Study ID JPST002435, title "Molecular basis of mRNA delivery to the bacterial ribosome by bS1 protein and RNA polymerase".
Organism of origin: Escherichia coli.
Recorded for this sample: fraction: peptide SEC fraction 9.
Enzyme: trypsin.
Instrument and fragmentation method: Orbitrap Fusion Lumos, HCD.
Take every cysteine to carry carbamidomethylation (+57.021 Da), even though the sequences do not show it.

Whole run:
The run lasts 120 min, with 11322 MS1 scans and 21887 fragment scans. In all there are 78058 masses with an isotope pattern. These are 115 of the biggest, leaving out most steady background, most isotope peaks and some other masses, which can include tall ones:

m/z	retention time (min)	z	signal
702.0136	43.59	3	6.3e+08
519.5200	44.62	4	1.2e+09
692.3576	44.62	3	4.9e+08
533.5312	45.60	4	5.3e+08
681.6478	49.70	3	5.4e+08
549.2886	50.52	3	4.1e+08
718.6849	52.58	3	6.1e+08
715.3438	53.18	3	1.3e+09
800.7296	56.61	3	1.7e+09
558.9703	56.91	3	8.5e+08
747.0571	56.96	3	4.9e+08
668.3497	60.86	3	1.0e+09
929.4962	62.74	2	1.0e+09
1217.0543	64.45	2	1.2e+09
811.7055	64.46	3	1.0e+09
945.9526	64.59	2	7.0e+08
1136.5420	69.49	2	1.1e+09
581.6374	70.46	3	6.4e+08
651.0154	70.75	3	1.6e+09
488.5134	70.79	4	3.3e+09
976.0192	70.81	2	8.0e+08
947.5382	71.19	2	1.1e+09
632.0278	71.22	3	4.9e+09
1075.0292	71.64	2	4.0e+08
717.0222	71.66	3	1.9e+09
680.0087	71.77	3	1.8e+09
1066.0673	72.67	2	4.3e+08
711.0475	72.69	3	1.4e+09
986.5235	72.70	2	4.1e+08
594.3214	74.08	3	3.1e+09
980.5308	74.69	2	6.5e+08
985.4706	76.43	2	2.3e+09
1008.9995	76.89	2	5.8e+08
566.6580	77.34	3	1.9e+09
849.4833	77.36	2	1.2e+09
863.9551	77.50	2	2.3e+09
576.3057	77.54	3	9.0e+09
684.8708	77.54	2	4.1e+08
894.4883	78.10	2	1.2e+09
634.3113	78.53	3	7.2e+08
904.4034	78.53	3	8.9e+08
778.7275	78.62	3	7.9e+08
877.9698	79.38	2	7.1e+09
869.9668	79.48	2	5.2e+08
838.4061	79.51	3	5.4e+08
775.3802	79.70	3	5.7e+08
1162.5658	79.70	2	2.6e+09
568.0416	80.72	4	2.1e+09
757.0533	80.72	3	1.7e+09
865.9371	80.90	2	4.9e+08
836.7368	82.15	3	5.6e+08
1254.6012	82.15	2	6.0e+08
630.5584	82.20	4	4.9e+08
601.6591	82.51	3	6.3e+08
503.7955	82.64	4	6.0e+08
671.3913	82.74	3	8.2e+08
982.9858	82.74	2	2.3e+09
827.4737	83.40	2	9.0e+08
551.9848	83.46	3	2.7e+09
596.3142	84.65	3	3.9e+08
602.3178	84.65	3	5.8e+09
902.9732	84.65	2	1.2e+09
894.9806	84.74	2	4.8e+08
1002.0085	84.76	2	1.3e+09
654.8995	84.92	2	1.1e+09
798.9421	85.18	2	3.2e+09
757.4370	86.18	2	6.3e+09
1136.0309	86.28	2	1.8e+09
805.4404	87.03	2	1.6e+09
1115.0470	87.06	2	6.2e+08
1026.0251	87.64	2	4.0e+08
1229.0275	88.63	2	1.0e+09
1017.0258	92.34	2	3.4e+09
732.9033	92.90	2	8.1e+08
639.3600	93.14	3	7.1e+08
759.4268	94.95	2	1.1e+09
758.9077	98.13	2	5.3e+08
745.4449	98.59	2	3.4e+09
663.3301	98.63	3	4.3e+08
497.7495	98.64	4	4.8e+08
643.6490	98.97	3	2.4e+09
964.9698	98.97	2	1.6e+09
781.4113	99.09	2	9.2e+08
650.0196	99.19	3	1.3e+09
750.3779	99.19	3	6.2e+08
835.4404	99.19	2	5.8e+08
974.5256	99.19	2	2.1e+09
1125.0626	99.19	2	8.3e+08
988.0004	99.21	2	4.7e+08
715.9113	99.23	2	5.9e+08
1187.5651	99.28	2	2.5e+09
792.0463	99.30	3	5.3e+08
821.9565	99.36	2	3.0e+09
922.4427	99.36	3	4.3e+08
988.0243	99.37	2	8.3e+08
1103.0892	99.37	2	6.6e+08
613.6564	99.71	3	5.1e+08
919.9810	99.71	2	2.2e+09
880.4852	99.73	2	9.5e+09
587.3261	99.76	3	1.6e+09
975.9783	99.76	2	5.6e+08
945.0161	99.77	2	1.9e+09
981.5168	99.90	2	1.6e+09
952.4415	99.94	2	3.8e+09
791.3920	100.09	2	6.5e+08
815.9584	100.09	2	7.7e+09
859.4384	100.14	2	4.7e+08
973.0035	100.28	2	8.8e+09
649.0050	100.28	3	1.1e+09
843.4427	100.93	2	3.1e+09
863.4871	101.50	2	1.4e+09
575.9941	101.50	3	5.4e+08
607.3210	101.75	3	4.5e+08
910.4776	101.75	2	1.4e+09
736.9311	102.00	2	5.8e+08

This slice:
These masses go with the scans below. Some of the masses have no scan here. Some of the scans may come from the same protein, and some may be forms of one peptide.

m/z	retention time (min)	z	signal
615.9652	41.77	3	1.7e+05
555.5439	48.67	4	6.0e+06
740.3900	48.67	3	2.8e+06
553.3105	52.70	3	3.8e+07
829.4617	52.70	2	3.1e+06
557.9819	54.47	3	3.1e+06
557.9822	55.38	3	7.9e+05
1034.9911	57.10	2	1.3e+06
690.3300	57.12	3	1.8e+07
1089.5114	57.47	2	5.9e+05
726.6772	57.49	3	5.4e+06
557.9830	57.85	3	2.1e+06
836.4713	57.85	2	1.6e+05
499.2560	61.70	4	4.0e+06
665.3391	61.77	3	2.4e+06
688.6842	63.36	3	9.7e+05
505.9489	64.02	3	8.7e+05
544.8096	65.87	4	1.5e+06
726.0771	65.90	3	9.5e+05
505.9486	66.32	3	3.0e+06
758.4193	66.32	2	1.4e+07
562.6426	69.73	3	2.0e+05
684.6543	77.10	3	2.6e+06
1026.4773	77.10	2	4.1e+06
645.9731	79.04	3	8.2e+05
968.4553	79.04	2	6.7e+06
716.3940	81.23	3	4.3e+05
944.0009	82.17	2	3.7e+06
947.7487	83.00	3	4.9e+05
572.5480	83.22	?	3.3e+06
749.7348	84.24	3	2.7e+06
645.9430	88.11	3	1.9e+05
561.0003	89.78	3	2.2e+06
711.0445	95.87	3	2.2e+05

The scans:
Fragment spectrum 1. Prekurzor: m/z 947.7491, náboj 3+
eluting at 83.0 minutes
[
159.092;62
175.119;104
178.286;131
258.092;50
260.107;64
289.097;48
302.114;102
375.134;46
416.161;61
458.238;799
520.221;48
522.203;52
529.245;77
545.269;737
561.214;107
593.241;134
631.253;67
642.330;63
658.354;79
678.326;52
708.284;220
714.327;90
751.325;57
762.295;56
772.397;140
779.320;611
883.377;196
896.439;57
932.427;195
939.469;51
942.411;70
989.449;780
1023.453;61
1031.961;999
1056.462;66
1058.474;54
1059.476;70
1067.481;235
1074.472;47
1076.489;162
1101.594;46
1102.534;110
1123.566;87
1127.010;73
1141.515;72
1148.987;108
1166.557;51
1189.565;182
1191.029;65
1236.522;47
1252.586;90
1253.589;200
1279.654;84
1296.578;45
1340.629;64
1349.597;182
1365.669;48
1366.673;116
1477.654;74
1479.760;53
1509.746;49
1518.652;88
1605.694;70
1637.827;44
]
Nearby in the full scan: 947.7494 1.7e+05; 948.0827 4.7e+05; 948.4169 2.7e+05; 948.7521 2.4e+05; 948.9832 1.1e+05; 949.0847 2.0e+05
Ions assigned: y1 +R 175.119, y4 +PGE 458.238, y5 +S 545.269, y6 +I 658.354, y7 +N 772.397, y8 +C 932.427, y9 +G 989.449, y10 +I 1102.534, y11 +S 1189.565, y12 +C 1349.597, y13 +Q 1477.654, y15^2 +CQ 883.377, y18^2 +PSI 1031.961, y19^2 +A 1067.481, b2 +WD 302.114, b4 +MQ 561.214, b5 +F 708.284, b6 +A 779.320, b9 +PSI 1076.489, b10 +C 1236.522, y18-NH3^2 1023.453, b6-NH3 762.295, b9-H2O 1058.474, a6 751.325, int(MQ) 260.107, int(CQ) 289.097, int(DMQ) 375.134, int(DMQF) 522.203, int(PSICQQ) 714.327, W immonium 159.092, b9-H2O isotope 1059.476
Best match: WDMQFAPSICQQCSIGCNISPGER
Estimated confidence: confident, 99%
Other possibilities: none in contention
From: NADH-quinone oxidoreductase subunit G (nuoG, Q8XCX2)

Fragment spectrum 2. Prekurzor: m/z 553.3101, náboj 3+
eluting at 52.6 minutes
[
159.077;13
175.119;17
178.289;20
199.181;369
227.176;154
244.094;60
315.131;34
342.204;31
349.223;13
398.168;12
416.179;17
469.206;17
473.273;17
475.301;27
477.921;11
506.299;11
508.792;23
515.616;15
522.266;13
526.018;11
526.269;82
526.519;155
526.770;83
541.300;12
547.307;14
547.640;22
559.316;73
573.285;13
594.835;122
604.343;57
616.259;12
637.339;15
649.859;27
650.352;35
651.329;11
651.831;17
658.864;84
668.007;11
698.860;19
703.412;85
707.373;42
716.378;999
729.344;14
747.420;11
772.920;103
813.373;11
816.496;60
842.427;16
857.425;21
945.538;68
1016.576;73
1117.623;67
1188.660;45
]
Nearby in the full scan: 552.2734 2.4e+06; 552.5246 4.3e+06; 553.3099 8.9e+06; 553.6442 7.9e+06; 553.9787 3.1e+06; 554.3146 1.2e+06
Ions assigned: y1 +R 175.119, y4 +TAK 475.301, y5 +E 604.343, y6 +V 703.412, y7 +I 816.496, y8 +E 945.538, y8^2 473.273, y9 +A 1016.576, y9^2 508.792, y10 +T 1117.623, y10^2 559.316, y11 +A 1188.660, y11^2 594.835, y12^2 +Q 658.864, y13^2 +D 716.378, y13^3 477.921, y14^2 +I 772.920, y14^3 515.616, b2 +LI 227.176, b3 +D 342.204, b5 +QA 541.300, b8 +TAE 842.427, y12-H2O^2 649.859, y12-NH3^2 650.352, y13-H2O^2 707.373, a2 199.181, parent-H2O^3 547.307, parent-NH3^3 547.640, int(DQ) 244.094, int(DQA) 315.131, int(DQAT) 416.179
Best match: LIDQATAEIVETAKR
Estimated confidence: confident, 99%
Other possibilities: none in contention
From: Small ribosomal subunit protein uS10 (rpsJ, P0A7R7)

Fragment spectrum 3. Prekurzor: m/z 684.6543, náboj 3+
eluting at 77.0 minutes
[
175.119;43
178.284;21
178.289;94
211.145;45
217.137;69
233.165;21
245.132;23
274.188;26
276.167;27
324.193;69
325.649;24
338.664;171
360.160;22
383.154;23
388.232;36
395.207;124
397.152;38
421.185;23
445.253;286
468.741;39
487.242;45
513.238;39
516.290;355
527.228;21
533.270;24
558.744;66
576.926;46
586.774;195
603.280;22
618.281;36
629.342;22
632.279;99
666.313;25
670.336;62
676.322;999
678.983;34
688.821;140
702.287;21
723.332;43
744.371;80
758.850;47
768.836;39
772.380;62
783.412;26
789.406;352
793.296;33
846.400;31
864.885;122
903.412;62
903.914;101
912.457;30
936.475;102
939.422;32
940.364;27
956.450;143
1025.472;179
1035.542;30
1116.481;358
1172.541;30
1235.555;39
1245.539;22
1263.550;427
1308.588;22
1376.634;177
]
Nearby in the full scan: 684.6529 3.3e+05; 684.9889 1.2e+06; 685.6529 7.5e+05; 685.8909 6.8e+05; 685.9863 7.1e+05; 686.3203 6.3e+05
Ions assigned: y1 +R 175.119, y2 +V 274.188, y3 +N 388.232, y4 +G 445.253, y5 +A 516.290, y6 +C 676.322, y6^2 338.664, y7 +L 789.406, y7^2 395.207, y8 +F 936.475, y8^2 468.741, y11 +PDC 1308.588, y15^2 864.885, y15^3 576.926, b3 +(pyro)-QVL 324.193, b6 +PAH 629.342, b7 +D 744.371, b9 +PD 956.450, b10 +C 1116.481, b10^2 558.744, b11 +F 1263.550, b11^2 632.279, b12 +L 1376.634, b12^2 688.821, b13^2 +C 768.836, b17^2 939.422, y7-NH3 772.380, b11-H2O 1245.539, a11 1235.555, parent-NH3^3 678.983, int(LP) 211.145, int(PAHD) 421.185
Best match: (pyro)-QVLPAHDPDCFLCAGNVR
Estimated confidence: confident, 99%
Other possibilities: none in contention
From: Galactose-1-phosphate uridylyltransferase (galT, P09148)
Probable co-eluting peptide: MLDM(ox)GFAQDIEHIAGETR (3+), giving b2 245.132, y2 276.167, b3 360.160, y5 533.270, y7 783.412, y8 912.457

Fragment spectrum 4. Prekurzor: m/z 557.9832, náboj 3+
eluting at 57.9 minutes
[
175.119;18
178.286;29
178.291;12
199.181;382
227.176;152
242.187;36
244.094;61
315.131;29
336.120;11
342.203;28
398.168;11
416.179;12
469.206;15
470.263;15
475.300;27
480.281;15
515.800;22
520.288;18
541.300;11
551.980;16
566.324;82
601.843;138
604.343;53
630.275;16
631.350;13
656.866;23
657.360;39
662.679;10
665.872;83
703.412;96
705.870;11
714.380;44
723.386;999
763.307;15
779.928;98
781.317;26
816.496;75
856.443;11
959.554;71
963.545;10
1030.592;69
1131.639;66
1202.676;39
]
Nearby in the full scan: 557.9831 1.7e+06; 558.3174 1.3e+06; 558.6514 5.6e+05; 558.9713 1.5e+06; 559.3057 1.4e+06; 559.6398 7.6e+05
Compared with scan 2, the neutral mass is about 14.02 Da heavier. The peaks in common include scan 2's b2, b3, b5, y1, y4, y5, y6 and y7. Moved by the same mass, divided by the ion's charge: scan 2's b8 to 856.443, y8 to 959.554, y8^2 to 480.281, y9 to 1030.592, y9^2 to 515.800.
Ions assigned: y1 +R 175.119, y4 +TAK 475.300, y5 +E 604.343, y6 +V 703.412, y7 +I 816.496, y8 +E(me) 959.554, y8^2 480.281, y9 +A 1030.592, y9^2 515.800, y10 +T 1131.639, y10^2 566.324, y11 +A 1202.676, y11^2 601.843, y12^2 +Q 665.872, y13^2 +D 723.386, y14^2 +I 779.928, y14^3 520.288, b2 +LI 227.176, b3 +D 342.203, b4 +Q 470.263, b5 +A 541.300, b8 +TAE(me) 856.443, y12-H2O^2 656.866, y12-NH3^2 657.360, y13-H2O^2 714.380, a2 199.181, parent-H2O^3 551.980, int(DQ) 244.094, int(DQA) 315.131, int(DQAT) 416.179
Best match: LIDQATAE(me)IVETAKR
Estimated confidence: probable, 90%
Other possibilities: none in contention
From: Small ribosomal subunit protein uS10 (rpsJ, P0A7R7)

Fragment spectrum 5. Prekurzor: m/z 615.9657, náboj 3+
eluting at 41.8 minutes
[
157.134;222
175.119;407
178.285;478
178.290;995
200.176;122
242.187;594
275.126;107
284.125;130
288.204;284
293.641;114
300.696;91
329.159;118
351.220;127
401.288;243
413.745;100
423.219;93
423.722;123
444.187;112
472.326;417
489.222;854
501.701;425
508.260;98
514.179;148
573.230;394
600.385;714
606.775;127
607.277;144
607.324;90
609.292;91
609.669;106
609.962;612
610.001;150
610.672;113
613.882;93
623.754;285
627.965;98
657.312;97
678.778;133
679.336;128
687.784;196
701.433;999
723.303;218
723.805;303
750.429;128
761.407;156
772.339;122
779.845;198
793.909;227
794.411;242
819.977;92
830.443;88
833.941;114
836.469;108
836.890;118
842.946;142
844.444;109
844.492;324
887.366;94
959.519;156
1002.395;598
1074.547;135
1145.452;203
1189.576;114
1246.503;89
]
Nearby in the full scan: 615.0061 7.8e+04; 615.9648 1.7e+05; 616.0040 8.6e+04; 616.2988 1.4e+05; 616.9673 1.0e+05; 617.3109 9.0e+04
Ions assigned: y1 +R 175.119, y2 +L 288.204, y3 +L 401.288, y4 +A 472.326, y5 +Q 600.385, y5^2 300.696, y6 +T 701.433, y6^2 351.220, y7 +E(me) 844.492, y8 +D 959.519, y9 +D 1074.547, y10 +D 1189.576, y12^2 +PA 679.336, b2 +HH 275.126, b4 +DV 489.222, b5^2 +P 293.641, b6 +A 657.312, b6^2 329.159, b7 +D 772.339, b8 +D 887.366, b8^2 444.187, b9 +D 1002.395, b9^2 501.701, b10 +E(me) 1145.452, b10^2 573.230, b11 +T 1246.503, b11^2 623.754, b12^2 +Q 687.784, b13^2 +A 723.303, b14^2 +L 779.845, y7-H2O^2 413.745, b12-H2O^2 678.778, parent-H2O^3 609.962, int(PAD) 284.125, int(PADDD) 514.179, b13^2 isotope 723.805
Best match: HHDVPADDDE(me)TQALLR
Estimated confidence: probable, 90%
Other possibilities: none in contention
From: Uncharacterized chaperone protein YegD (yegD, P36928)

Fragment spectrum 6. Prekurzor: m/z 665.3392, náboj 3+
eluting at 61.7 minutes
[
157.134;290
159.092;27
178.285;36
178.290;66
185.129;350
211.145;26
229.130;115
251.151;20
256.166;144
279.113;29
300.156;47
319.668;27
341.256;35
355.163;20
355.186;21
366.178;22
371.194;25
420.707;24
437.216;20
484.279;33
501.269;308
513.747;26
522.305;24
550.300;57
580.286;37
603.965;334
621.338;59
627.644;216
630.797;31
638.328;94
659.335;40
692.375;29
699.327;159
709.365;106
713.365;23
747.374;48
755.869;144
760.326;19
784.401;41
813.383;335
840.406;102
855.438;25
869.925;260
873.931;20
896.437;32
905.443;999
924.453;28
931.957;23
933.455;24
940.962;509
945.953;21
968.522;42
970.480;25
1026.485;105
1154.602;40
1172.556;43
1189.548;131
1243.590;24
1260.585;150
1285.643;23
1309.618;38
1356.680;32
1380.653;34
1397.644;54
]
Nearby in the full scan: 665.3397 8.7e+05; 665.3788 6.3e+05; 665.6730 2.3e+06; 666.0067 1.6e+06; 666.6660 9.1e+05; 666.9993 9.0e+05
Ions assigned: y4 501.269, y5 +H 638.328, y5^2 319.668, y6 +A 709.365, y6^2 355.186, y7 +M 840.406, y7^2 420.707, y8 +W 1026.485, y8^2 513.747, y9 +Y 1189.548, y10 +A 1260.585, y10^2 630.797, y11 +H 1397.644, y11^2 699.327, y12^2 +L 755.869, y13^2 +D 813.383, y14^2 +L 869.925, y14^3 580.286, y15^2 +A 905.443, y15^3 603.965, y16^2 +A 940.962, y16^3 627.644, b2 +LA 185.129, b3 +A 256.166, b5 +LD 484.279, b9 968.522, b10 +W 1154.602, b11 +M 1285.643, b12 +A 1356.680, b13^2 +H 747.374, b16^2 +PQE 924.453, y15-H2O^2 896.437, y16-H2O^2 931.957, a2 157.134, parent-H2O^3 659.335, int(LH) 251.151, int(ALD) 300.156, int(PQE) 355.163, int(DLH) 366.178, int(AALD) 371.194, int(DLHA) 437.216, W immonium 159.092
Best match: LAALDLHAYWMAHPQEK
Estimated confidence: confident, 99%
Other possibilities: none in contention
From: Uncharacterized protein YecA (yecA, P0AD05)

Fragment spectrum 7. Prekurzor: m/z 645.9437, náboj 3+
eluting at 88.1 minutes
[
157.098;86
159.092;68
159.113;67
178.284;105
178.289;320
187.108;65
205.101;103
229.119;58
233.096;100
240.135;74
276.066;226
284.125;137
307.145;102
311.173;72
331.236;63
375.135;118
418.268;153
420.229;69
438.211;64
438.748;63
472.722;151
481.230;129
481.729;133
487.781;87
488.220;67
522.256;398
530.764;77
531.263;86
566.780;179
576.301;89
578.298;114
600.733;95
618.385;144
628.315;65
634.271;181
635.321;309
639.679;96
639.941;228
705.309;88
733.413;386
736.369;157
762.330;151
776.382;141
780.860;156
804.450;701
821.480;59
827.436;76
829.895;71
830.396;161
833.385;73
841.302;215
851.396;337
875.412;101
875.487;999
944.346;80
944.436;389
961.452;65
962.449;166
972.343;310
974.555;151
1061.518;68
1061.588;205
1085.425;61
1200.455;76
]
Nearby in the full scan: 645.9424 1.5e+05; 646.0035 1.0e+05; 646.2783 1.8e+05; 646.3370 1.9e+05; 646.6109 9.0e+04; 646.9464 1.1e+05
Ions assigned: y2 +CK 307.145, y3 +L 420.229, y5 +GT 578.298, y6 +G 635.321, y7 +T 736.369, y8 +D 851.396, b2 +DC 276.066, b3 +V 375.135, b4 +L 488.220, b7 +VD(al)D 841.302, b8 +M 972.343, b9 +I 1085.425, b10 +D 1200.455, y8-H2O 833.385, a8 944.346, parent-H2O^3 639.941
Best match: DCVLVDDMIDTGGTLCK and an aluminium ion in place of three protons (+23.958 Da), position not fixed by the fragments
Estimated confidence: probable, 90%
Other possibilities: none in contention
From: Ribose-phosphate pyrophosphokinase (prs, P0A719)

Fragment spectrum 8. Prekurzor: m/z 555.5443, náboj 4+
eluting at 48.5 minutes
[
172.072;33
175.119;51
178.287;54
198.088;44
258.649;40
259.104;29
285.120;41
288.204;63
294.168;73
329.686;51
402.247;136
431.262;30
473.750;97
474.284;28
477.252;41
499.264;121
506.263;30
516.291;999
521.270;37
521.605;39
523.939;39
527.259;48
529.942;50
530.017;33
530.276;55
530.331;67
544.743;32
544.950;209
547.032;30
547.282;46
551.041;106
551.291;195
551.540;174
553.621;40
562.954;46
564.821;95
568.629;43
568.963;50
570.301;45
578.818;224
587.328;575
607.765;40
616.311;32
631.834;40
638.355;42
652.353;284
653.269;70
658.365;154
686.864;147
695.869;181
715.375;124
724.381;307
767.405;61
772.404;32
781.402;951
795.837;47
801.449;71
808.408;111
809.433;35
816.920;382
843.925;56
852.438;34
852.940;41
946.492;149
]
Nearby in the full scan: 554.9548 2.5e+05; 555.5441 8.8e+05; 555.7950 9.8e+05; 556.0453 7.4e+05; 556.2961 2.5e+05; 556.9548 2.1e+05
Ions assigned: y1 +R 175.119, y2 +L 288.204, y3 +N 402.247, y4 +N 516.291, y4^2 258.649, y5 +A 587.328, y5^2 294.168, y6 +A 658.365, y6^2 329.686, y7 +N 772.404, b4 474.284, b7 +YAT 809.433, b8 +H 946.492, b8^2 473.750, b10^2 +PI 578.818, b11^2 +F 652.353, b12^2 +S 695.869, b13^2 +G 724.381, b14^2 +N 781.402, b14^3 521.270, b15^2 +A 816.920, b15^3 544.950, b16^2 +A 852.438, b16^3 568.629, y4-NH3 499.264, y5-NH3 570.301, b12-H2O^2 686.864, b13-H2O^2 715.375, b15-NH3^2 808.408, b16-NH3^2 843.925, parent-H2O^4 551.041, parent-NH3^4 551.291, int(GN) 172.072, int(SGN) 259.104, int(PIFSGN) 616.311, b14^3 isotope 521.605, parent-NH3^4 isotope 551.540, b16^3 isotope 568.963, b16^2 isotope 852.940
Best match: RVFAYATHPIFSGNAANNLR
Estimated confidence: confident, 99%
Other possibilities: none in contention
From: Ribose-phosphate pyrophosphokinase (prs, P0A719)

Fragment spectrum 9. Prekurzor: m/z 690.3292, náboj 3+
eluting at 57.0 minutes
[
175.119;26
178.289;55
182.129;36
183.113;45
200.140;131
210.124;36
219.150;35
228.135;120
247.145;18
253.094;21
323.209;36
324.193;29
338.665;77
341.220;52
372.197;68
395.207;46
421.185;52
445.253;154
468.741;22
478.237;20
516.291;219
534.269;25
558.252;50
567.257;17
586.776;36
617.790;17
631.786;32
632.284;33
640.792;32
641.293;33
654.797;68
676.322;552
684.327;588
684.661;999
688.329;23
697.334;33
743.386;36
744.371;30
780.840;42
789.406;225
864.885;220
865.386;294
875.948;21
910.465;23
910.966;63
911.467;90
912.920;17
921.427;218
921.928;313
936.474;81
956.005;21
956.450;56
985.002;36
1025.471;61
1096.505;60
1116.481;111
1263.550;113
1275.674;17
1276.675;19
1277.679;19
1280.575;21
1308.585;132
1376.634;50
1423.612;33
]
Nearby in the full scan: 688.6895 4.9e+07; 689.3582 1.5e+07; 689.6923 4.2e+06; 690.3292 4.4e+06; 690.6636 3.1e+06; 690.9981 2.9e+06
Compared with scan 3, this peptide measures about 17.02 Da heavier. Shared peaks include scan 3's y6, y6^2, y7, y7^2, y8, y8^2, y11 and y15^2. Shifted by that mass, divided by the ion's charge: scan 3's b3 to 341.220, b10^2 to 567.257, b11 to 1280.575, b11^2 to 640.792, b12^2 to 697.334.
Ions assigned: y1 +R 175.119, y4 +GNV 445.253, y5 +A 516.291, y6 +C 676.322, y6^2 338.665, y7 +L 789.406, y7^2 395.207, y8 +F 936.474, y8^2 468.741, y9 +C 1096.505, y11 +PD 1308.585, y11^2 654.797, y12 +D 1423.612, y13^2 +H 780.840, y15^2 +PA 864.885, y16^2 +L 921.427, b2 +QV 228.135, b3 +L 341.220, b10^2 567.257, b11 +F 1280.575, b11^2 640.792, b12^2 +L 697.334, y16-NH3^2 912.920, b2-H2O 210.124, b3-H2O 323.209, b3-NH3 324.193, b7-H2O 743.386, b7-NH3 744.371, b7-H2O^2 372.197, b9-NH3 956.450, b9-H2O^2 478.237, b10-NH3 1116.481, b10-H2O^2 558.252, b11-NH3 1263.550, b11-H2O^2 631.786, b11-NH3^2 632.284, b12-NH3 1376.634, b12-H2O^2 688.329, a2 200.140, parent-H2O^3 684.327, parent-NH3^3 684.661, int(HD) 253.094, int(PAHD) 421.185, b11^2 isotope 641.293, y15^2 isotope 865.386, y16^2 isotope 921.928
Best match: QVLPAHDPDCFLCAGNVR
Estimated confidence: confident, 99%
Other possibilities: none in contention
From: Galactose-1-phosphate uridylyltransferase (galT, P09148)

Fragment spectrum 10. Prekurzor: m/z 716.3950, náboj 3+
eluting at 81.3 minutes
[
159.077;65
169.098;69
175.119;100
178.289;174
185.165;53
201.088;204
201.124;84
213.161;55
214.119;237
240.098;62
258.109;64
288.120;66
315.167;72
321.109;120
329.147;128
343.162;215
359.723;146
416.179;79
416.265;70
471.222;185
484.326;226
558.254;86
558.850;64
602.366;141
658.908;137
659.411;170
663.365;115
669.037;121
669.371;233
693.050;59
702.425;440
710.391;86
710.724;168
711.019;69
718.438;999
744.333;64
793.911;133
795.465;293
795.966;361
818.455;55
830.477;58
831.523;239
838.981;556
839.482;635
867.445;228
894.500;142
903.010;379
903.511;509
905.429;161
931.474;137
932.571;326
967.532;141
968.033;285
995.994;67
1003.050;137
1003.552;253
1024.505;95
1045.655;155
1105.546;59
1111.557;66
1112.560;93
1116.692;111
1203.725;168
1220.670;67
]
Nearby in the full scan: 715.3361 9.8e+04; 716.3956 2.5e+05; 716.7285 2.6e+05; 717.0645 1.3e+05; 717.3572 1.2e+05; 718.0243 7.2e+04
Ions assigned: y1 +R 175.119, y4 +PLV 484.326, y6 +PH 718.438, y6^2 359.723, y7 +L 831.523, y7^2 416.265, y8 +T 932.571, y9 +L 1045.655, y10 +A 1116.692, y10^2 558.850, y11 +S 1203.725, y11^2 602.366, y12^2 +L 658.908, y13^2 +S 702.425, y14^2 +W 795.465, y15^2 +S 838.981, y16^2 +Q 903.010, y17^2 +E 967.532, y18^2 +A 1003.050, y18^3 669.037, b3 +AAA 214.119, b4 +E 343.162, b5 +Q 471.222, b6 +S 558.254, b7 +W 744.333, y16-NH3^2 894.500, a4 315.167, parent-H2O^3 710.391, parent-NH3^3 710.724, int(SA) 159.077, int(LV-CO) 185.165, int(AE) 201.088, int(SL) 201.124, int(LV) 213.161, int(EQ-H2O) 240.098, int(EQ) 258.109, int(AEQ) 329.147, int(AEQS) 416.179, y12^2 isotope 659.411, y18^3 isotope 669.371, y14^2 isotope 795.966, y15^2 isotope 839.482, y16^2 isotope 903.511, y17^2 isotope 968.033, y18^2 isotope 1003.552
Best match: AAAEQSWSLSALTLPHPLVR
Estimated confidence: confident, 99%
Other possibilities: none in contention
From: Ribosomal RNA large subunit methyltransferase H (rlmH, P0A8J0)

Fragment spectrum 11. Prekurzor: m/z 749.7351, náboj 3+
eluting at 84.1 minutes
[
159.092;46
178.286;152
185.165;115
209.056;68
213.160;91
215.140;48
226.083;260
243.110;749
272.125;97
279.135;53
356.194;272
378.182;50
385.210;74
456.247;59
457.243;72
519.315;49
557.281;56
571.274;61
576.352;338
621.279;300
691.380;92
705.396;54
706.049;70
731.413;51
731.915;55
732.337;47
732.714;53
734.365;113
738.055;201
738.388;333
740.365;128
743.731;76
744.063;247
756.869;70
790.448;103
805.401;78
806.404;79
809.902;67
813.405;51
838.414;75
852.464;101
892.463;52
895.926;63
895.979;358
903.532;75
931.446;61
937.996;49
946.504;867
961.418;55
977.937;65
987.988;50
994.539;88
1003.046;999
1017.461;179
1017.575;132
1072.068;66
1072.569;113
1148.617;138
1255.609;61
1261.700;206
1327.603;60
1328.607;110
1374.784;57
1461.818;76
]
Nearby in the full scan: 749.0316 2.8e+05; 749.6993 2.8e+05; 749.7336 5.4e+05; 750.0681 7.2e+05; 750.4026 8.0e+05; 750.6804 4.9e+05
Ions assigned: y5 576.352, y6 +D 691.380, y7 +V 790.448, y8 +L 903.532, y9 +N 1017.575, y10 +M 1148.617, y11 +L 1261.700, y12 +I 1374.784, y13 +S 1461.818, y13^2 731.413, y15^2 +NQ 852.464, y16^2 +S 895.979, y17^2 +T 946.504, y18^2 +L 1003.046, b2 +NQ 243.110, b3 +L 356.194, b4 +T 457.243, y17-NH3^2 937.996, y18-NH3^2 994.539, b2-NH3 226.083, parent-H2O^3 743.731, parent-NH3^3 744.063, int(LV-CO) 185.165, int(LV) 213.160, int(LT) 215.140, y13^2 isotope 731.915
Best match: NQLTSNQSILMNLVDGPFKK
Estimated confidence: confident, 99%
Other possibilities: none in contention
From: Ribosome association toxin RatA (ratA, P0AGL5)
Probable co-eluting peptide: GDVLADGPSTDLGELALGQNM(ox)R (3+), giving b3 272.125, b4 385.210, b5 456.247, b6 571.274, y5 621.279, y6 734.365, y7 805.401, b14 1327.603

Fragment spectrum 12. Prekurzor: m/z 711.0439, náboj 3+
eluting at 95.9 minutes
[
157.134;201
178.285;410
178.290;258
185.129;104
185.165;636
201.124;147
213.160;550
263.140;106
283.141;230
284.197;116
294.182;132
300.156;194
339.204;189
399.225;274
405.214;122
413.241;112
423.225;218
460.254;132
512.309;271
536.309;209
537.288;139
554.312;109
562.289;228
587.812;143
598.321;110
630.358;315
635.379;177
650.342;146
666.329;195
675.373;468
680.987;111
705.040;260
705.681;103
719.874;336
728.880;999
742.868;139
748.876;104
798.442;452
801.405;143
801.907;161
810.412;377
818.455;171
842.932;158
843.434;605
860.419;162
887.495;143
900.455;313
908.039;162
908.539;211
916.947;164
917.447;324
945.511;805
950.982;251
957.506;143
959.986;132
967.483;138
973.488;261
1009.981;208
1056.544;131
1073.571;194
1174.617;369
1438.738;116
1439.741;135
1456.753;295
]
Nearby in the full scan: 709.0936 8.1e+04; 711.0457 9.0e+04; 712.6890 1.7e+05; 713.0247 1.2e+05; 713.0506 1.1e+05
Ions assigned: y2 +FK 294.182, y3 +E 423.225, y4 +I 536.309, y5 +V 635.379, y6 +Y 798.442, y7 +F 945.511, y8 +Q 1073.571, y8^2 537.288, y9 +T 1174.617, y9^2 587.812, y12 +PGQ 1456.753, y12^2 728.880, y13^2 +Y 810.412, y16^2 +ADI 959.986, b2 +VI 213.160, b3 +A 284.197, b4 +D 399.225, b5 +I 512.309, b6 +Y 675.373, b9 +PGQ 957.506, y3-H2O 405.214, y8-NH3 1056.544, y12-H2O 1438.738, y12-H2O^2 719.874, y13-H2O^2 801.405, y16-H2O^2 950.982, a2 185.165, parent-H2O^3 705.040, int(IA-CO) 157.134, int(IA) 185.129, int(YV) 263.140, int(PGQ) 283.141, int(IAD) 300.156, int(IADI) 413.241, y13-H2O^2 isotope 801.907, y12-H2O isotope 1439.741
Best match: VIADIYPGQTQFYVIEFK
Estimated confidence: confident, 99%
Other possibilities: none in contention
From: N(4)-acetylcytidine amidohydrolase (yqfB, P67604)

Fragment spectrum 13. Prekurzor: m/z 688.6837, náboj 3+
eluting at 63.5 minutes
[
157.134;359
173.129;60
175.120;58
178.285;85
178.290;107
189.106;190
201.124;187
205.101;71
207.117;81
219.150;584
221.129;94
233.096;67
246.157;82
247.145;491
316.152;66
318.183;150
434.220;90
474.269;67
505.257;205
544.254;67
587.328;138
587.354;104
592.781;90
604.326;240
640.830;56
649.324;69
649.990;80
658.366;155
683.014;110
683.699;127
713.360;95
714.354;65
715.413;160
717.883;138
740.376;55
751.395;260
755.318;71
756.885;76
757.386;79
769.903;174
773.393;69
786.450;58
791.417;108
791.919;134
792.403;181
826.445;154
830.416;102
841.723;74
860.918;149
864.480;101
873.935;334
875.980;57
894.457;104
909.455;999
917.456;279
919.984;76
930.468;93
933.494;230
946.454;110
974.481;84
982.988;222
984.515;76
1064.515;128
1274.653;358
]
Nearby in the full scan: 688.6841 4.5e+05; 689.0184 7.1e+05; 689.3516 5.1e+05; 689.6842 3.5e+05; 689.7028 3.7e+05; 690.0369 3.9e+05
Against scan 8, this peptide measures about 155.12 Da lighter. The peaks in common include that scan's y1, y5 and y6.
Ions assigned: y1 +R 175.120, y5 587.328, y6 +A 658.366, y7 +N(deam) 773.393, y8 +G 830.416, y9 +S 917.456, y10 +F 1064.515, y12 +PI 1274.653, y14^2 +TH 756.885, y15^2 +A 792.403, y16^2 +Y 873.935, y17^2 +A 909.455, y18^2 +F 982.988, b2 +VF 247.145, b3 +A 318.183, y18-NH3^2 974.481, a2 219.150, parent-NH3^3 683.014, y14^2 isotope 757.386
Best match: VFAYATHPIFSGN(deam)AANNLR
Estimated confidence: confident, 99%
Other possibilities: none in contention
From: Ribose-phosphate pyrophosphokinase (prs, P0A719)

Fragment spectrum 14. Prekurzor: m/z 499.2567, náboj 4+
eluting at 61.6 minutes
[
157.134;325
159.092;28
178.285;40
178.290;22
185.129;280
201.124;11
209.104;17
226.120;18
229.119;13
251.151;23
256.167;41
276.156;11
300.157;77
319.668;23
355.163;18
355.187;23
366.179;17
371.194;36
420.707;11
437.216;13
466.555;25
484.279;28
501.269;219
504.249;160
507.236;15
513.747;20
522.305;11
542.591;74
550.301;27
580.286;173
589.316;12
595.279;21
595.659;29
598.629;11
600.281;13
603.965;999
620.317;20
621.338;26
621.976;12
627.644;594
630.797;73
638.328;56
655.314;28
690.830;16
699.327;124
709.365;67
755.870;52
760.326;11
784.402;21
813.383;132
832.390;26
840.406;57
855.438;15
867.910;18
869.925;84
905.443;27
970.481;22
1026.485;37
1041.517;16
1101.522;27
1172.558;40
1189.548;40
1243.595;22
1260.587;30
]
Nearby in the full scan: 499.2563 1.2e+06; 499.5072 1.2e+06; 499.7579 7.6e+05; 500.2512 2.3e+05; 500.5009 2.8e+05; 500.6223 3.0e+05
The same neutral mass as scan 6, in a different charge state and at about the same time. Recurring here: scan 6's y11^2, y12^2, y13^2, y14^2, y14^3, y15^2, y15^3 and y16^3.
Ions assigned: y2 +EK 276.156, y4 +PQ 501.269, y5 +H 638.328, y5^2 319.668, y6 +A 709.365, y6^2 355.187, y7 +M 840.406, y7^2 420.707, y8 +W 1026.485, y8^2 513.747, y9 +Y 1189.548, y9^2 595.279, y10 +A 1260.587, y10^2 630.797, y11^2 +H 699.327, y11^3 466.555, y12^2 +L 755.870, y12^3 504.249, y13^2 +D 813.383, y13^3 542.591, y14^2 +L 869.925, y14^3 580.286, y15^2 +A 905.443, y15^3 603.965, y16^3 +A 627.644, b2 +LA 185.129, b3 +A 256.167, b5 +LD 484.279, y5-H2O 620.317, a2 157.134, int(LD-CO) 201.124, int(HA) 209.104, int(PQ) 226.120, int(LD) 229.119, int(LH) 251.151, int(ALD) 300.157, int(PQE) 355.163, int(DLH) 366.179, int(AALD) 371.194, int(DLHA) 437.216, W immonium 159.092
Best match: LAALDLHAYWMAHPQEK
Estimated confidence: confident, 99%
Other possibilities: none in contention
From: Uncharacterized protein YecA (yecA, P0AD05)

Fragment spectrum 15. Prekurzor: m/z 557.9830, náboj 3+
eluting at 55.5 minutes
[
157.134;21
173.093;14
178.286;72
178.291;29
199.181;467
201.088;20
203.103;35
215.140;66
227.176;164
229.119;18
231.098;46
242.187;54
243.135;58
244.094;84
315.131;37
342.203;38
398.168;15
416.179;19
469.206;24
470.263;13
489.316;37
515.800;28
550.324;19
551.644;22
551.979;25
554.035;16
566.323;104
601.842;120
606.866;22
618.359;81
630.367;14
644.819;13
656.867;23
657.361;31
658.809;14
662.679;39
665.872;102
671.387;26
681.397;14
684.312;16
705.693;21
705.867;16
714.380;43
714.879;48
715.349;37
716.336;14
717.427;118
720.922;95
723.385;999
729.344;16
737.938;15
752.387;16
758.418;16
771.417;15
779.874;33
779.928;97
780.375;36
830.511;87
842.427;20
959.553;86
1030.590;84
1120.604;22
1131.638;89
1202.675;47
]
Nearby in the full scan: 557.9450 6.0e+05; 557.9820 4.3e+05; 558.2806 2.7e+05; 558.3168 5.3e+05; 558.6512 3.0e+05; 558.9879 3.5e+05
Same precursor as scan 4, but 2 min earlier. A modification may sit on another residue here, which would move the fragments between the two sites. Shared peaks include scan 4's y9^2, y10, y10^2, y11, y11^2, y12^2, y13^2 and y14^2.
Ions assigned: y4 489.316, y5 +E 618.359, y6 +V 717.427, y7 +I 830.511, y8 +E 959.553, y9 +A 1030.590, y9^2 515.800, y10 +T 1131.638, y10^2 566.323, y11 +A 1202.675, y11^2 601.842, y12^2 +Q 665.872, y13^2 +D 723.385, y14^2 +I 779.928, b2 +LI 227.176, b3 +D 342.203, b4 +Q 470.263, b8 842.427, y12-H2O^2 656.867, y12-NH3^2 657.361, y13-H2O^2 714.380, y13-NH3^2 714.879, y14-NH3^2 771.417, a2 199.181, parent-H2O^3 551.979, int(AT) 173.093, int(AE) 201.088, int(ET-CO) 203.103, int(EI-CO) 215.140, int(ID) 229.119, int(ET) 231.098, int(EI) 243.135, int(DQ) 244.094, int(DQA) 315.131, int(DQAT) 416.179
Best match: LIDQATAEIVETAK(me)R
Estimated confidence: possible, 60%
Other possibilities: LIDQATAEIVETAKR(me) - unlikely, 15%; LIDQATAEIVE(me)TAKR - unlikely, 10%
Localization is not certain.
From: Small ribosomal subunit protein uS10 (rpsJ, P0A7R7)

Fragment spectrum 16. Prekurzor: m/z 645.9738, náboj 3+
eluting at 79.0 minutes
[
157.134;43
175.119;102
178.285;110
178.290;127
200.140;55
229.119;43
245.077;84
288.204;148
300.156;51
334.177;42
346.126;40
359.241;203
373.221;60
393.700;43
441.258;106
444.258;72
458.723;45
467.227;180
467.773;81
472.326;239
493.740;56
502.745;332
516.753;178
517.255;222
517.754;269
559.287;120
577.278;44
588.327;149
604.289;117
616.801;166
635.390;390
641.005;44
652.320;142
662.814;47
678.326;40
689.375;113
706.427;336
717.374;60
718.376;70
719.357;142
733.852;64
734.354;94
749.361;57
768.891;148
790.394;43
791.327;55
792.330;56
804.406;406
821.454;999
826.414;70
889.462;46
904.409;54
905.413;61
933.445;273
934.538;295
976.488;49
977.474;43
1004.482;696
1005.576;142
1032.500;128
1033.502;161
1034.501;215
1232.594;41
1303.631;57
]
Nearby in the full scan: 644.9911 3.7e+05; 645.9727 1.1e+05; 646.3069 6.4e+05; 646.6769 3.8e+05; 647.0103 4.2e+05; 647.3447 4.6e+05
Ions assigned: y1 +R 175.119, y3 +PT 373.221, y4 +A 444.258, y5 +C 604.289, y6 +L 717.374, y9 +PSM 1032.500, y9^2 516.753, b7 791.327, b8 +L 904.409, y9^2 isotope 517.255, y9^2 2nd isotope 517.754, b7 isotope 792.330, b8 isotope 905.413, y9 isotope 1033.502
Best match: MENDSTLLPSMLCAPTR
Estimated confidence: probable, 85%
Other possibilities: none in contention
From: Uncharacterized chaperone protein YegD (yegD, P36928)

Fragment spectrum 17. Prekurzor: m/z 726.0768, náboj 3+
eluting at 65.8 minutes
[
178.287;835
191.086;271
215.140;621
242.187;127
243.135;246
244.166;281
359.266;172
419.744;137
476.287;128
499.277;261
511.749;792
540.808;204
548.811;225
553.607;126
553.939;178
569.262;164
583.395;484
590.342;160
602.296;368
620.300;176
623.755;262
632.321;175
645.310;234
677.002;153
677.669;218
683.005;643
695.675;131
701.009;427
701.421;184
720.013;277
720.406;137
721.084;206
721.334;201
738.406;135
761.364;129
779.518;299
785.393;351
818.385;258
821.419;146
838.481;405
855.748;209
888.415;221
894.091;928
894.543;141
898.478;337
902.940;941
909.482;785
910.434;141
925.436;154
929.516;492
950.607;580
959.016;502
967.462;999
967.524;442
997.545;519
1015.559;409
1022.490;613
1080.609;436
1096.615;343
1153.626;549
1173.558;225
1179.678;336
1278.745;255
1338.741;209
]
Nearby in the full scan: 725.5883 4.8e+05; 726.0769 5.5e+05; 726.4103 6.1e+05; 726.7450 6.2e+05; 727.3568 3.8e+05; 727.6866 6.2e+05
Ions assigned: y3 +VIK 359.266, y6 +NLD 701.421, y7 +H 838.481, y7^2 419.744, y8 +E 967.524, y9 +I 1080.609, y9^2 540.808, y10 +V 1179.678, y10^2 590.342, y11 +V 1278.745, b7 785.393, b8 +I 898.478, b9 +V 997.545, b9^2 499.277, b10 +V 1096.615, b10^2 548.811, b12 +IE 1338.741, b13^2 +H 738.406, b16^2 +NLD 909.482, b17^2 +V 959.016, b18^2 +I 1015.559, y2-H2O 242.187, parent-NH3^3 720.406
Best match: LRDQGNTIVVIEHNLDVIK
Estimated confidence: confident, 99%
Other possibilities: none in contention
From: UvrABC system protein A (uvrA, Q8X5U9)

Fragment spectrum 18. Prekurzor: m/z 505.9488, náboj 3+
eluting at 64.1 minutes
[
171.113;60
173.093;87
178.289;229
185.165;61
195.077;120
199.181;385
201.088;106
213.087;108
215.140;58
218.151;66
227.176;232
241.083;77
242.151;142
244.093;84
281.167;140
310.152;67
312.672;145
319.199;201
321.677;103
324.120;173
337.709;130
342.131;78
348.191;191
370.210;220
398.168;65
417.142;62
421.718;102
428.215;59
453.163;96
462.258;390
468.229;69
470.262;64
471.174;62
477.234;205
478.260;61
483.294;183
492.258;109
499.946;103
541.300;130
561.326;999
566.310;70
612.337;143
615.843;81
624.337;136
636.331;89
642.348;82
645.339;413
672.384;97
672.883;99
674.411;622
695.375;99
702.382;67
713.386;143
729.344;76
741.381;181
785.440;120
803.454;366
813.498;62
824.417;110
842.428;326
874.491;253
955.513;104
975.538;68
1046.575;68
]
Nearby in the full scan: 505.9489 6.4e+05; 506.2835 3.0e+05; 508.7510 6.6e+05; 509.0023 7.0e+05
Relative to scan 4, the neutral mass is about 156.10 Da lighter. Shared peaks include that scan's b2, b4 and b5. Moved by the same mass: scan 4's y4 to 319.199 (y3 here), y8 to 803.454 (y7 here), y9 to 874.491 (y8 here), y10 to 975.538 (y9 here), y11 to 1046.575 (y10 here).
Ions assigned: y2 +AK 218.151, y3 +T 319.199, y4 +E(me) 462.258, y5 +V 561.326, y5^2 281.167, y6 +I 674.411, y6^2 337.709, y7 +E 803.454, y8 +A 874.491, y9 +T 975.538, y10 +A 1046.575, y12^2 +DQ 645.339, b2 +LI 227.176, b4 +DQ 470.262, b5 +A 541.300, b6 +T 642.348, b7 +A 713.386, b8 +E 842.428, b9 +I 955.513, y7-H2O 785.440, y12-H2O^2 636.331, b6-H2O 624.337, b7-H2O 695.375, b8-H2O 824.417, a2 199.181, parent-H2O^3 499.946, int(AT) 173.093, int(AE) 201.088, int(DQ) 244.093, int(IDQA) 428.215
Best match: LIDQATAEIVE(me)TAK
Estimated confidence: probable, 90%
Other possibilities: none in contention
From: Small ribosomal subunit protein uS10 (rpsJ, P0A7R7)

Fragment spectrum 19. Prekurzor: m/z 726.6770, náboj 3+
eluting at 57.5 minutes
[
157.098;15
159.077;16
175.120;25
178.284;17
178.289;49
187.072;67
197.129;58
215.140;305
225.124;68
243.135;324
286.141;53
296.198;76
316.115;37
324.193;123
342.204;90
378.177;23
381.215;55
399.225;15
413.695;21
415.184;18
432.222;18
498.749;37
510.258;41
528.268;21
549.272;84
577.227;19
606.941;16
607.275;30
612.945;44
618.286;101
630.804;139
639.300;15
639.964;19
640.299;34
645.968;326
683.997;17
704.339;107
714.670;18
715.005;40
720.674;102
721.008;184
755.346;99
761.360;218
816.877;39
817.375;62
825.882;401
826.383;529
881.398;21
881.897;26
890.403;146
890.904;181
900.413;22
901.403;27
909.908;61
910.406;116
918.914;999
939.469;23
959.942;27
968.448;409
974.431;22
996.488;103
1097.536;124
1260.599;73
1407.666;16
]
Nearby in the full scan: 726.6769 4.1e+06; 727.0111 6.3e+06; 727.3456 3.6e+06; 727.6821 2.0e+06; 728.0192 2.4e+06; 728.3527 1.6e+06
Ions assigned: y1 +R 175.120, y3 +QE 432.222, y5 +GE 618.286, y6 +H 755.346, y6^2 378.177, y7 +A 826.383, y7^2 413.695, y8 +I 939.469, y9 +G 996.488, y9^2 498.749, y10 +T 1097.536, y10^2 549.272, y11 +Y 1260.599, y11^2 630.804, y12 +F 1407.666, y12^2 704.339, y13^2 +N 761.360, y14^2 +E 825.882, y15^2 +E 890.403, y16^2 +G 918.914, y16^3 612.945, y17^2 +V 968.448, y17^3 645.968, b2 +EL 243.135, b3 +V 342.204, b4 +G 399.225, b5 +E 528.268, y14-H2O^2 816.877, y14-NH3^2 817.375, y15-H2O^2 881.398, y15-NH3^2 881.897, y16-H2O^2 909.908, y16-NH3^2 910.406, y17-NH3^2 959.942, b2-H2O 225.124, b3-H2O 324.193, b4-H2O 381.215, b5-H2O 510.258, b6-H2O 639.300, b8-H2O 900.413, b8-NH3 901.403, a2 215.140, parent-H2O^3 720.674, parent-NH3^3 721.008, int(VG) 157.098, int(TG) 159.077, int(GE) 187.072, int(VGE) 286.141, int(GEE) 316.115, int(VGEE) 415.184, y15^2 isotope 890.904
Best match: ELVGEENFYTGIAHGEQER
Estimated confidence: confident, 99%
Other possibilities: none in contention
From: NADH-quinone oxidoreductase subunit G (nuoG, Q8XCX2)

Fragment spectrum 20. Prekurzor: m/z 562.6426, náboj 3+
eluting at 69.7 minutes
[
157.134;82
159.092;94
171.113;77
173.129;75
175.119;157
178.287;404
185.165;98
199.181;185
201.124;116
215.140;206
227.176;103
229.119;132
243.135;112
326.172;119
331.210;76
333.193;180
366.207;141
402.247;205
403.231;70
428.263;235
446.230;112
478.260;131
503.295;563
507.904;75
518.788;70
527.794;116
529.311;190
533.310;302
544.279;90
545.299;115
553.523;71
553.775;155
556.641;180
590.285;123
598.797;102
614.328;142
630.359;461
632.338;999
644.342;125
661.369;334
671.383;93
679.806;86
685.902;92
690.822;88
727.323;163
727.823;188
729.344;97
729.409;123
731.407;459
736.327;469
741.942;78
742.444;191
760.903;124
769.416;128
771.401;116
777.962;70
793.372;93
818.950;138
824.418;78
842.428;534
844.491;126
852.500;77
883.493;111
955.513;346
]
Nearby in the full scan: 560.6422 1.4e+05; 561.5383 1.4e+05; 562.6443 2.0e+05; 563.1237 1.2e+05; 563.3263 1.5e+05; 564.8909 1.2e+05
Against scan 2, this peptide measures about 28.00 Da heavier. Shared peaks include scan 2's b2, b8 and y1. Moved by the same mass: scan 2's y4 to 503.295, y5 to 632.338, y6 to 731.407, y7 to 844.491.
Ions assigned: y1 +R 175.119, y2 +K(fo) 331.210, y3 +A 402.247, y4 +T 503.295, y5 +E 632.338, y6 +V 731.407, y6^2 366.207, y7 +I 844.491, b2 +LI 227.176, b8 842.428, b9 +I 955.513, y5-H2O 614.328, y8-H2O^2 478.260, b8-H2O 824.418, a2 199.181, parent-H2O^3 556.641
Best match: LIDQATAEIVETAK(fo)R
Estimated confidence: probable, 90%
Other possibilities: none in contention
From: Small ribosomal subunit protein uS10 (rpsJ, P0A7R7)

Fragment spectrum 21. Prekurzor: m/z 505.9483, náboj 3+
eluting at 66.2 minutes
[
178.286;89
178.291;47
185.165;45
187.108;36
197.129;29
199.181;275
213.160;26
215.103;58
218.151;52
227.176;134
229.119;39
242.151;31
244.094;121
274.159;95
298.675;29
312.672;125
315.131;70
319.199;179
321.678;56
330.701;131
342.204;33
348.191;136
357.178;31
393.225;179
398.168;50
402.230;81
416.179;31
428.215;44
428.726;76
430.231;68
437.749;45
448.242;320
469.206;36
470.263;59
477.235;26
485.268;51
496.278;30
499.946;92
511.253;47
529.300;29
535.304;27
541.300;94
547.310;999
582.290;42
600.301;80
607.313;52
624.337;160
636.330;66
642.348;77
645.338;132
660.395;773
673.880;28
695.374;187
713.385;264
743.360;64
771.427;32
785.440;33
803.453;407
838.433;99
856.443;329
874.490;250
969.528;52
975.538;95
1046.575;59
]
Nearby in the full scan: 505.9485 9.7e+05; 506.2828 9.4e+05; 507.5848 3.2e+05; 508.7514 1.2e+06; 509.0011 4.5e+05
The same precursor as scan 18, but 2 min later. A modification may sit on another residue here, which would move the fragments between the two sites. The peaks in common include scan 18's b7, y2, y3, y7, y8, y9, y10 and y12^2.
Ions assigned: y2 +AK 218.151, y3 +T 319.199, y4 +E 448.242, y5 +V 547.310, y5^2 274.159, y6 +I 660.395, y6^2 330.701, y7 +E(me) 803.453, y7^2 402.230, y8 +A 874.490, y8^2 437.749, y9 +T 975.538, y10 +A 1046.575, y12^2 +DQ 645.338, b2 +LI 227.176, b3 +D 342.204, b4 +Q 470.263, b5 +A 541.300, b6 +T 642.348, b7 +A 713.385, b8 +E(me) 856.443, b9 +I 969.528, y4-H2O 430.231, y5-H2O 529.300, y7-H2O 785.440, y7-H2O^2 393.225, y12-H2O^2 636.330, b6-H2O 624.337, b7-H2O 695.374, b8-H2O 838.433, a2 199.181, parent-H2O^3 499.946, int(IV-CO) 185.165, int(AE(me)-CO) 187.108, int(IV) 213.160, int(AE(me)) 215.103, int(ID) 229.119, int(DQ) 244.094, int(DQA) 315.131, int(IDQ) 357.178, int(DQAT) 416.179, int(IDQA) 428.215
Best match: LIDQATAE(me)IVETAK
Estimated confidence: probable, 90%
Other possibilities: none in contention
From: Small ribosomal subunit protein uS10 (rpsJ, P0A7R7)

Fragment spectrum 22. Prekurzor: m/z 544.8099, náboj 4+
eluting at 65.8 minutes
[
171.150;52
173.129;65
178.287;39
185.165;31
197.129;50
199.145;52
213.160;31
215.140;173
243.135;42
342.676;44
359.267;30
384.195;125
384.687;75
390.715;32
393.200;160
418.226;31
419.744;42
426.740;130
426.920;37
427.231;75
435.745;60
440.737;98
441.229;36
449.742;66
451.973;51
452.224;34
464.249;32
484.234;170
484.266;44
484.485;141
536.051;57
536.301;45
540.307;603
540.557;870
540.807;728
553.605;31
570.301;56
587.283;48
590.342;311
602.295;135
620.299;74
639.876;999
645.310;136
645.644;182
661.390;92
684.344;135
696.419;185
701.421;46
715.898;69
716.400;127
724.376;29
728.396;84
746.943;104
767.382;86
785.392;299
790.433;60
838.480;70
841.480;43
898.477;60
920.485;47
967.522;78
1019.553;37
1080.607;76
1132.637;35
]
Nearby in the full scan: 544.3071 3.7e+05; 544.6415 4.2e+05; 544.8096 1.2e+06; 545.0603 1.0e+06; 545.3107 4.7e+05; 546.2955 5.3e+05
The same neutral mass as scan 17, in a different charge state and at about the same time. Recurring here: that scan's y3, y6, y7, y7^2, y8, y9, y9^2 and y10^2.
Ions assigned: y3 +VIK 359.267, y6 +NLD 701.421, y7 +H 838.480, y7^2 419.744, y8 +E 967.522, y8^2 484.266, y9 +I 1080.607, y9^2 540.807, y10^2 +V 590.342, y11^2 +V 639.876, y11^3 426.920, y12^2 +I 696.419, y13^2 +T 746.943, b5 570.301, b6 +N 684.344, b6^2 342.676, b7 +T 785.392, b7^2 393.200, b8 +I 898.477, b8^2 449.742, b7-H2O 767.382, b7-H2O^2 384.195, b7-NH3^2 384.687, b8-H2O^2 440.737, b8-NH3^2 441.229, parent-H2O^4 540.307, parent-NH3^4 540.557, int(VV-CO) 171.150, int(IV-CO) 185.165, int(TI-H2O) 197.129, int(VV) 199.145, int(IV) 213.160, int(TI) 215.140, int(IE) 243.135
Best match: LRDQGNTIVVIEHNLDVIK
Estimated confidence: confident, 99%
Other possibilities: none in contention
From: UvrABC system protein A (uvrA, Q8X5U9)
Probable co-eluting peptide: SLLREEIEGSGILSK (3+), giving y7 661.390, b6 728.396, y8 790.433, b7 841.480

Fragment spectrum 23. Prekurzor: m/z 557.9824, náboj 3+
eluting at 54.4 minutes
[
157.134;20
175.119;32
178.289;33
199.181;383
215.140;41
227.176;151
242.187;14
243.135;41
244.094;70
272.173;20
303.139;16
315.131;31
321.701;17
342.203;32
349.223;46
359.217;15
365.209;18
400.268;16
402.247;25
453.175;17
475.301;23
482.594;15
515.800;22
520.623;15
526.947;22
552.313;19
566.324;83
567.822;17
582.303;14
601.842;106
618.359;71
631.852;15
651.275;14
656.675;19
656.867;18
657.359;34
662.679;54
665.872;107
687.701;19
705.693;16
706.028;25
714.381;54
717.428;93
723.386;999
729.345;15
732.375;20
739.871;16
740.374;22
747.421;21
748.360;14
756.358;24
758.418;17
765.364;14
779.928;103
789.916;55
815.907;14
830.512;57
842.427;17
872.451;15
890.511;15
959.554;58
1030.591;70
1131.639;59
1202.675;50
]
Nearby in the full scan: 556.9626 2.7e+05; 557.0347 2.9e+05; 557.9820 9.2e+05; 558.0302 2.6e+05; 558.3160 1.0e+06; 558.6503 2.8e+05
Same precursor as scan 4, but 3 min earlier. A modification may sit on another residue here, which would move the fragments between the two sites. The peaks in common include that scan's y9^2, y10, y10^2, y11, y11^2, y12^2, y13^2 and y14^2.
Ions assigned: y1 +R 175.119, y4 +TAK 475.301, y5 +E(me) 618.359, y6 +V 717.428, y6^2 359.217, y7 +I 830.512, y8 +E 959.554, y9 +A 1030.591, y9^2 515.800, y10 +T 1131.639, y10^2 566.324, y11 +A 1202.675, y11^2 601.842, y12^2 +Q 665.872, y13^2 +D 723.386, y13^3 482.594, y14^2 +I 779.928, b2 +LI 227.176, b3 +D 342.203, b8 842.427, y12-H2O^2 656.867, y12-NH3^2 657.359, y13-H2O^2 714.381, a2 199.181, int(EI-CO) 215.140, int(EI) 243.135, int(DQ) 244.094, int(DQA) 315.131
Best match: LIDQATAEIVE(me)TAKR
Estimated confidence: probable, 90%
Other possibilities: none in contention
From: Small ribosomal subunit protein uS10 (rpsJ, P0A7R7)

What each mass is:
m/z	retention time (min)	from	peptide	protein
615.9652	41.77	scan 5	HHDVPADDDE(me)TQALLR	yegD
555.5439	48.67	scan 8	RVFAYATHPIFSGNAANNLR	prs
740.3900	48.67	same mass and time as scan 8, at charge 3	RVFAYATHPIFSGNAANNLR	prs
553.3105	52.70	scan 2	LIDQATAEIVETAKR	rpsJ
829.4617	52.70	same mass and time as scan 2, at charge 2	LIDQATAEIVETAKR	rpsJ
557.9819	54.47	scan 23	LIDQATAEIVE(me)TAKR	rpsJ
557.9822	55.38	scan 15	LIDQATAEIVETAK(me)R (site uncertain)	rpsJ
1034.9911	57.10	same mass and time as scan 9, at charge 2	QVLPAHDPDCFLCAGNVR	galT
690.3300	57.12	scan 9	QVLPAHDPDCFLCAGNVR	galT
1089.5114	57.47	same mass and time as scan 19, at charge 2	ELVGEENFYTGIAHGEQER	nuoG
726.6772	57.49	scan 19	ELVGEENFYTGIAHGEQER	nuoG
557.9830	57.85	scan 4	LIDQATAE(me)IVETAKR	rpsJ
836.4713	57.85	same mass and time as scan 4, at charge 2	LIDQATAE(me)IVETAKR	rpsJ
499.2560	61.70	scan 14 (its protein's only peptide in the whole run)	LAALDLHAYWMAHPQEK	yecA (rests on one peptide)
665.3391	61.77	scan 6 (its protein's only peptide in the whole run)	LAALDLHAYWMAHPQEK	yecA (rests on one peptide)
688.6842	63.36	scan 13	VFAYATHPIFSGN(deam)AANNLR	prs
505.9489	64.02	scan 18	LIDQATAEIVE(me)TAK	rpsJ
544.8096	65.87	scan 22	LRDQGNTIVVIEHNLDVIK	uvrA
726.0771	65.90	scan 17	LRDQGNTIVVIEHNLDVIK	uvrA
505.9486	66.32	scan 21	LIDQATAE(me)IVETAK	rpsJ
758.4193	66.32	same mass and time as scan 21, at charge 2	LIDQATAE(me)IVETAK	rpsJ
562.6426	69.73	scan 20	LIDQATAEIVETAK(fo)R	rpsJ
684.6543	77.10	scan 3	(pyro)-QVLPAHDPDCFLCAGNVR	galT
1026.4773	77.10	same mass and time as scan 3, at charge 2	(pyro)-QVLPAHDPDCFLCAGNVR	galT
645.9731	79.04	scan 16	MENDSTLLPSMLCAPTR	yegD
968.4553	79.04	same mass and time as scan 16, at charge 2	MENDSTLLPSMLCAPTR	yegD
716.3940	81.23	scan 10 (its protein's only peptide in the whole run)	AAAEQSWSLSALTLPHPLVR	rlmH (rests on one peptide)
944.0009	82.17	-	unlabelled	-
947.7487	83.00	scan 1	WDMQFAPSICQQCSIGCNISPGER	nuoG
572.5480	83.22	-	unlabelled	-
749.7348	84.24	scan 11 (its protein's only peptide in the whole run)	NQLTSNQSILMNLVDGPFKK	ratA (rests on one peptide)
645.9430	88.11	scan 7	DCVLVDDMIDTGGTLCK, carrying an aluminium ion in place of three protons (+23.958 Da) at an undetermined site	prs
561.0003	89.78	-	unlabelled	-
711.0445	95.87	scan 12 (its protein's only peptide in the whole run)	VIADIYPGQTQFYVIEFK	yqfB (rests on one peptide)

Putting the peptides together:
- Scans 1 and 19: 2 peptides of NADH-quinone oxidoreductase subunit G (nuoG, Q8XCX2). These scans cover residues 219-242 and 330-348 of its 908 residues.
- Scans 2, 4, 15, 18, 20, 21 and 23: 2 peptides of Small ribosomal subunit protein uS10 (rpsJ, P0A7R7). These scans cover residues 17-31 of its 103 residues.
- Scans 5 and 16: 2 peptides of Uncharacterized chaperone protein YegD (yegD, P36928). These scans cover residues 27-43 and 53-68 of its 450 residues.
- Scans 7, 8 and 13: 3 peptides of Ribose-phosphate pyrophosphokinase (prs, P0A719). These scans cover residues 215-231 and 243-262 of its 315 residues.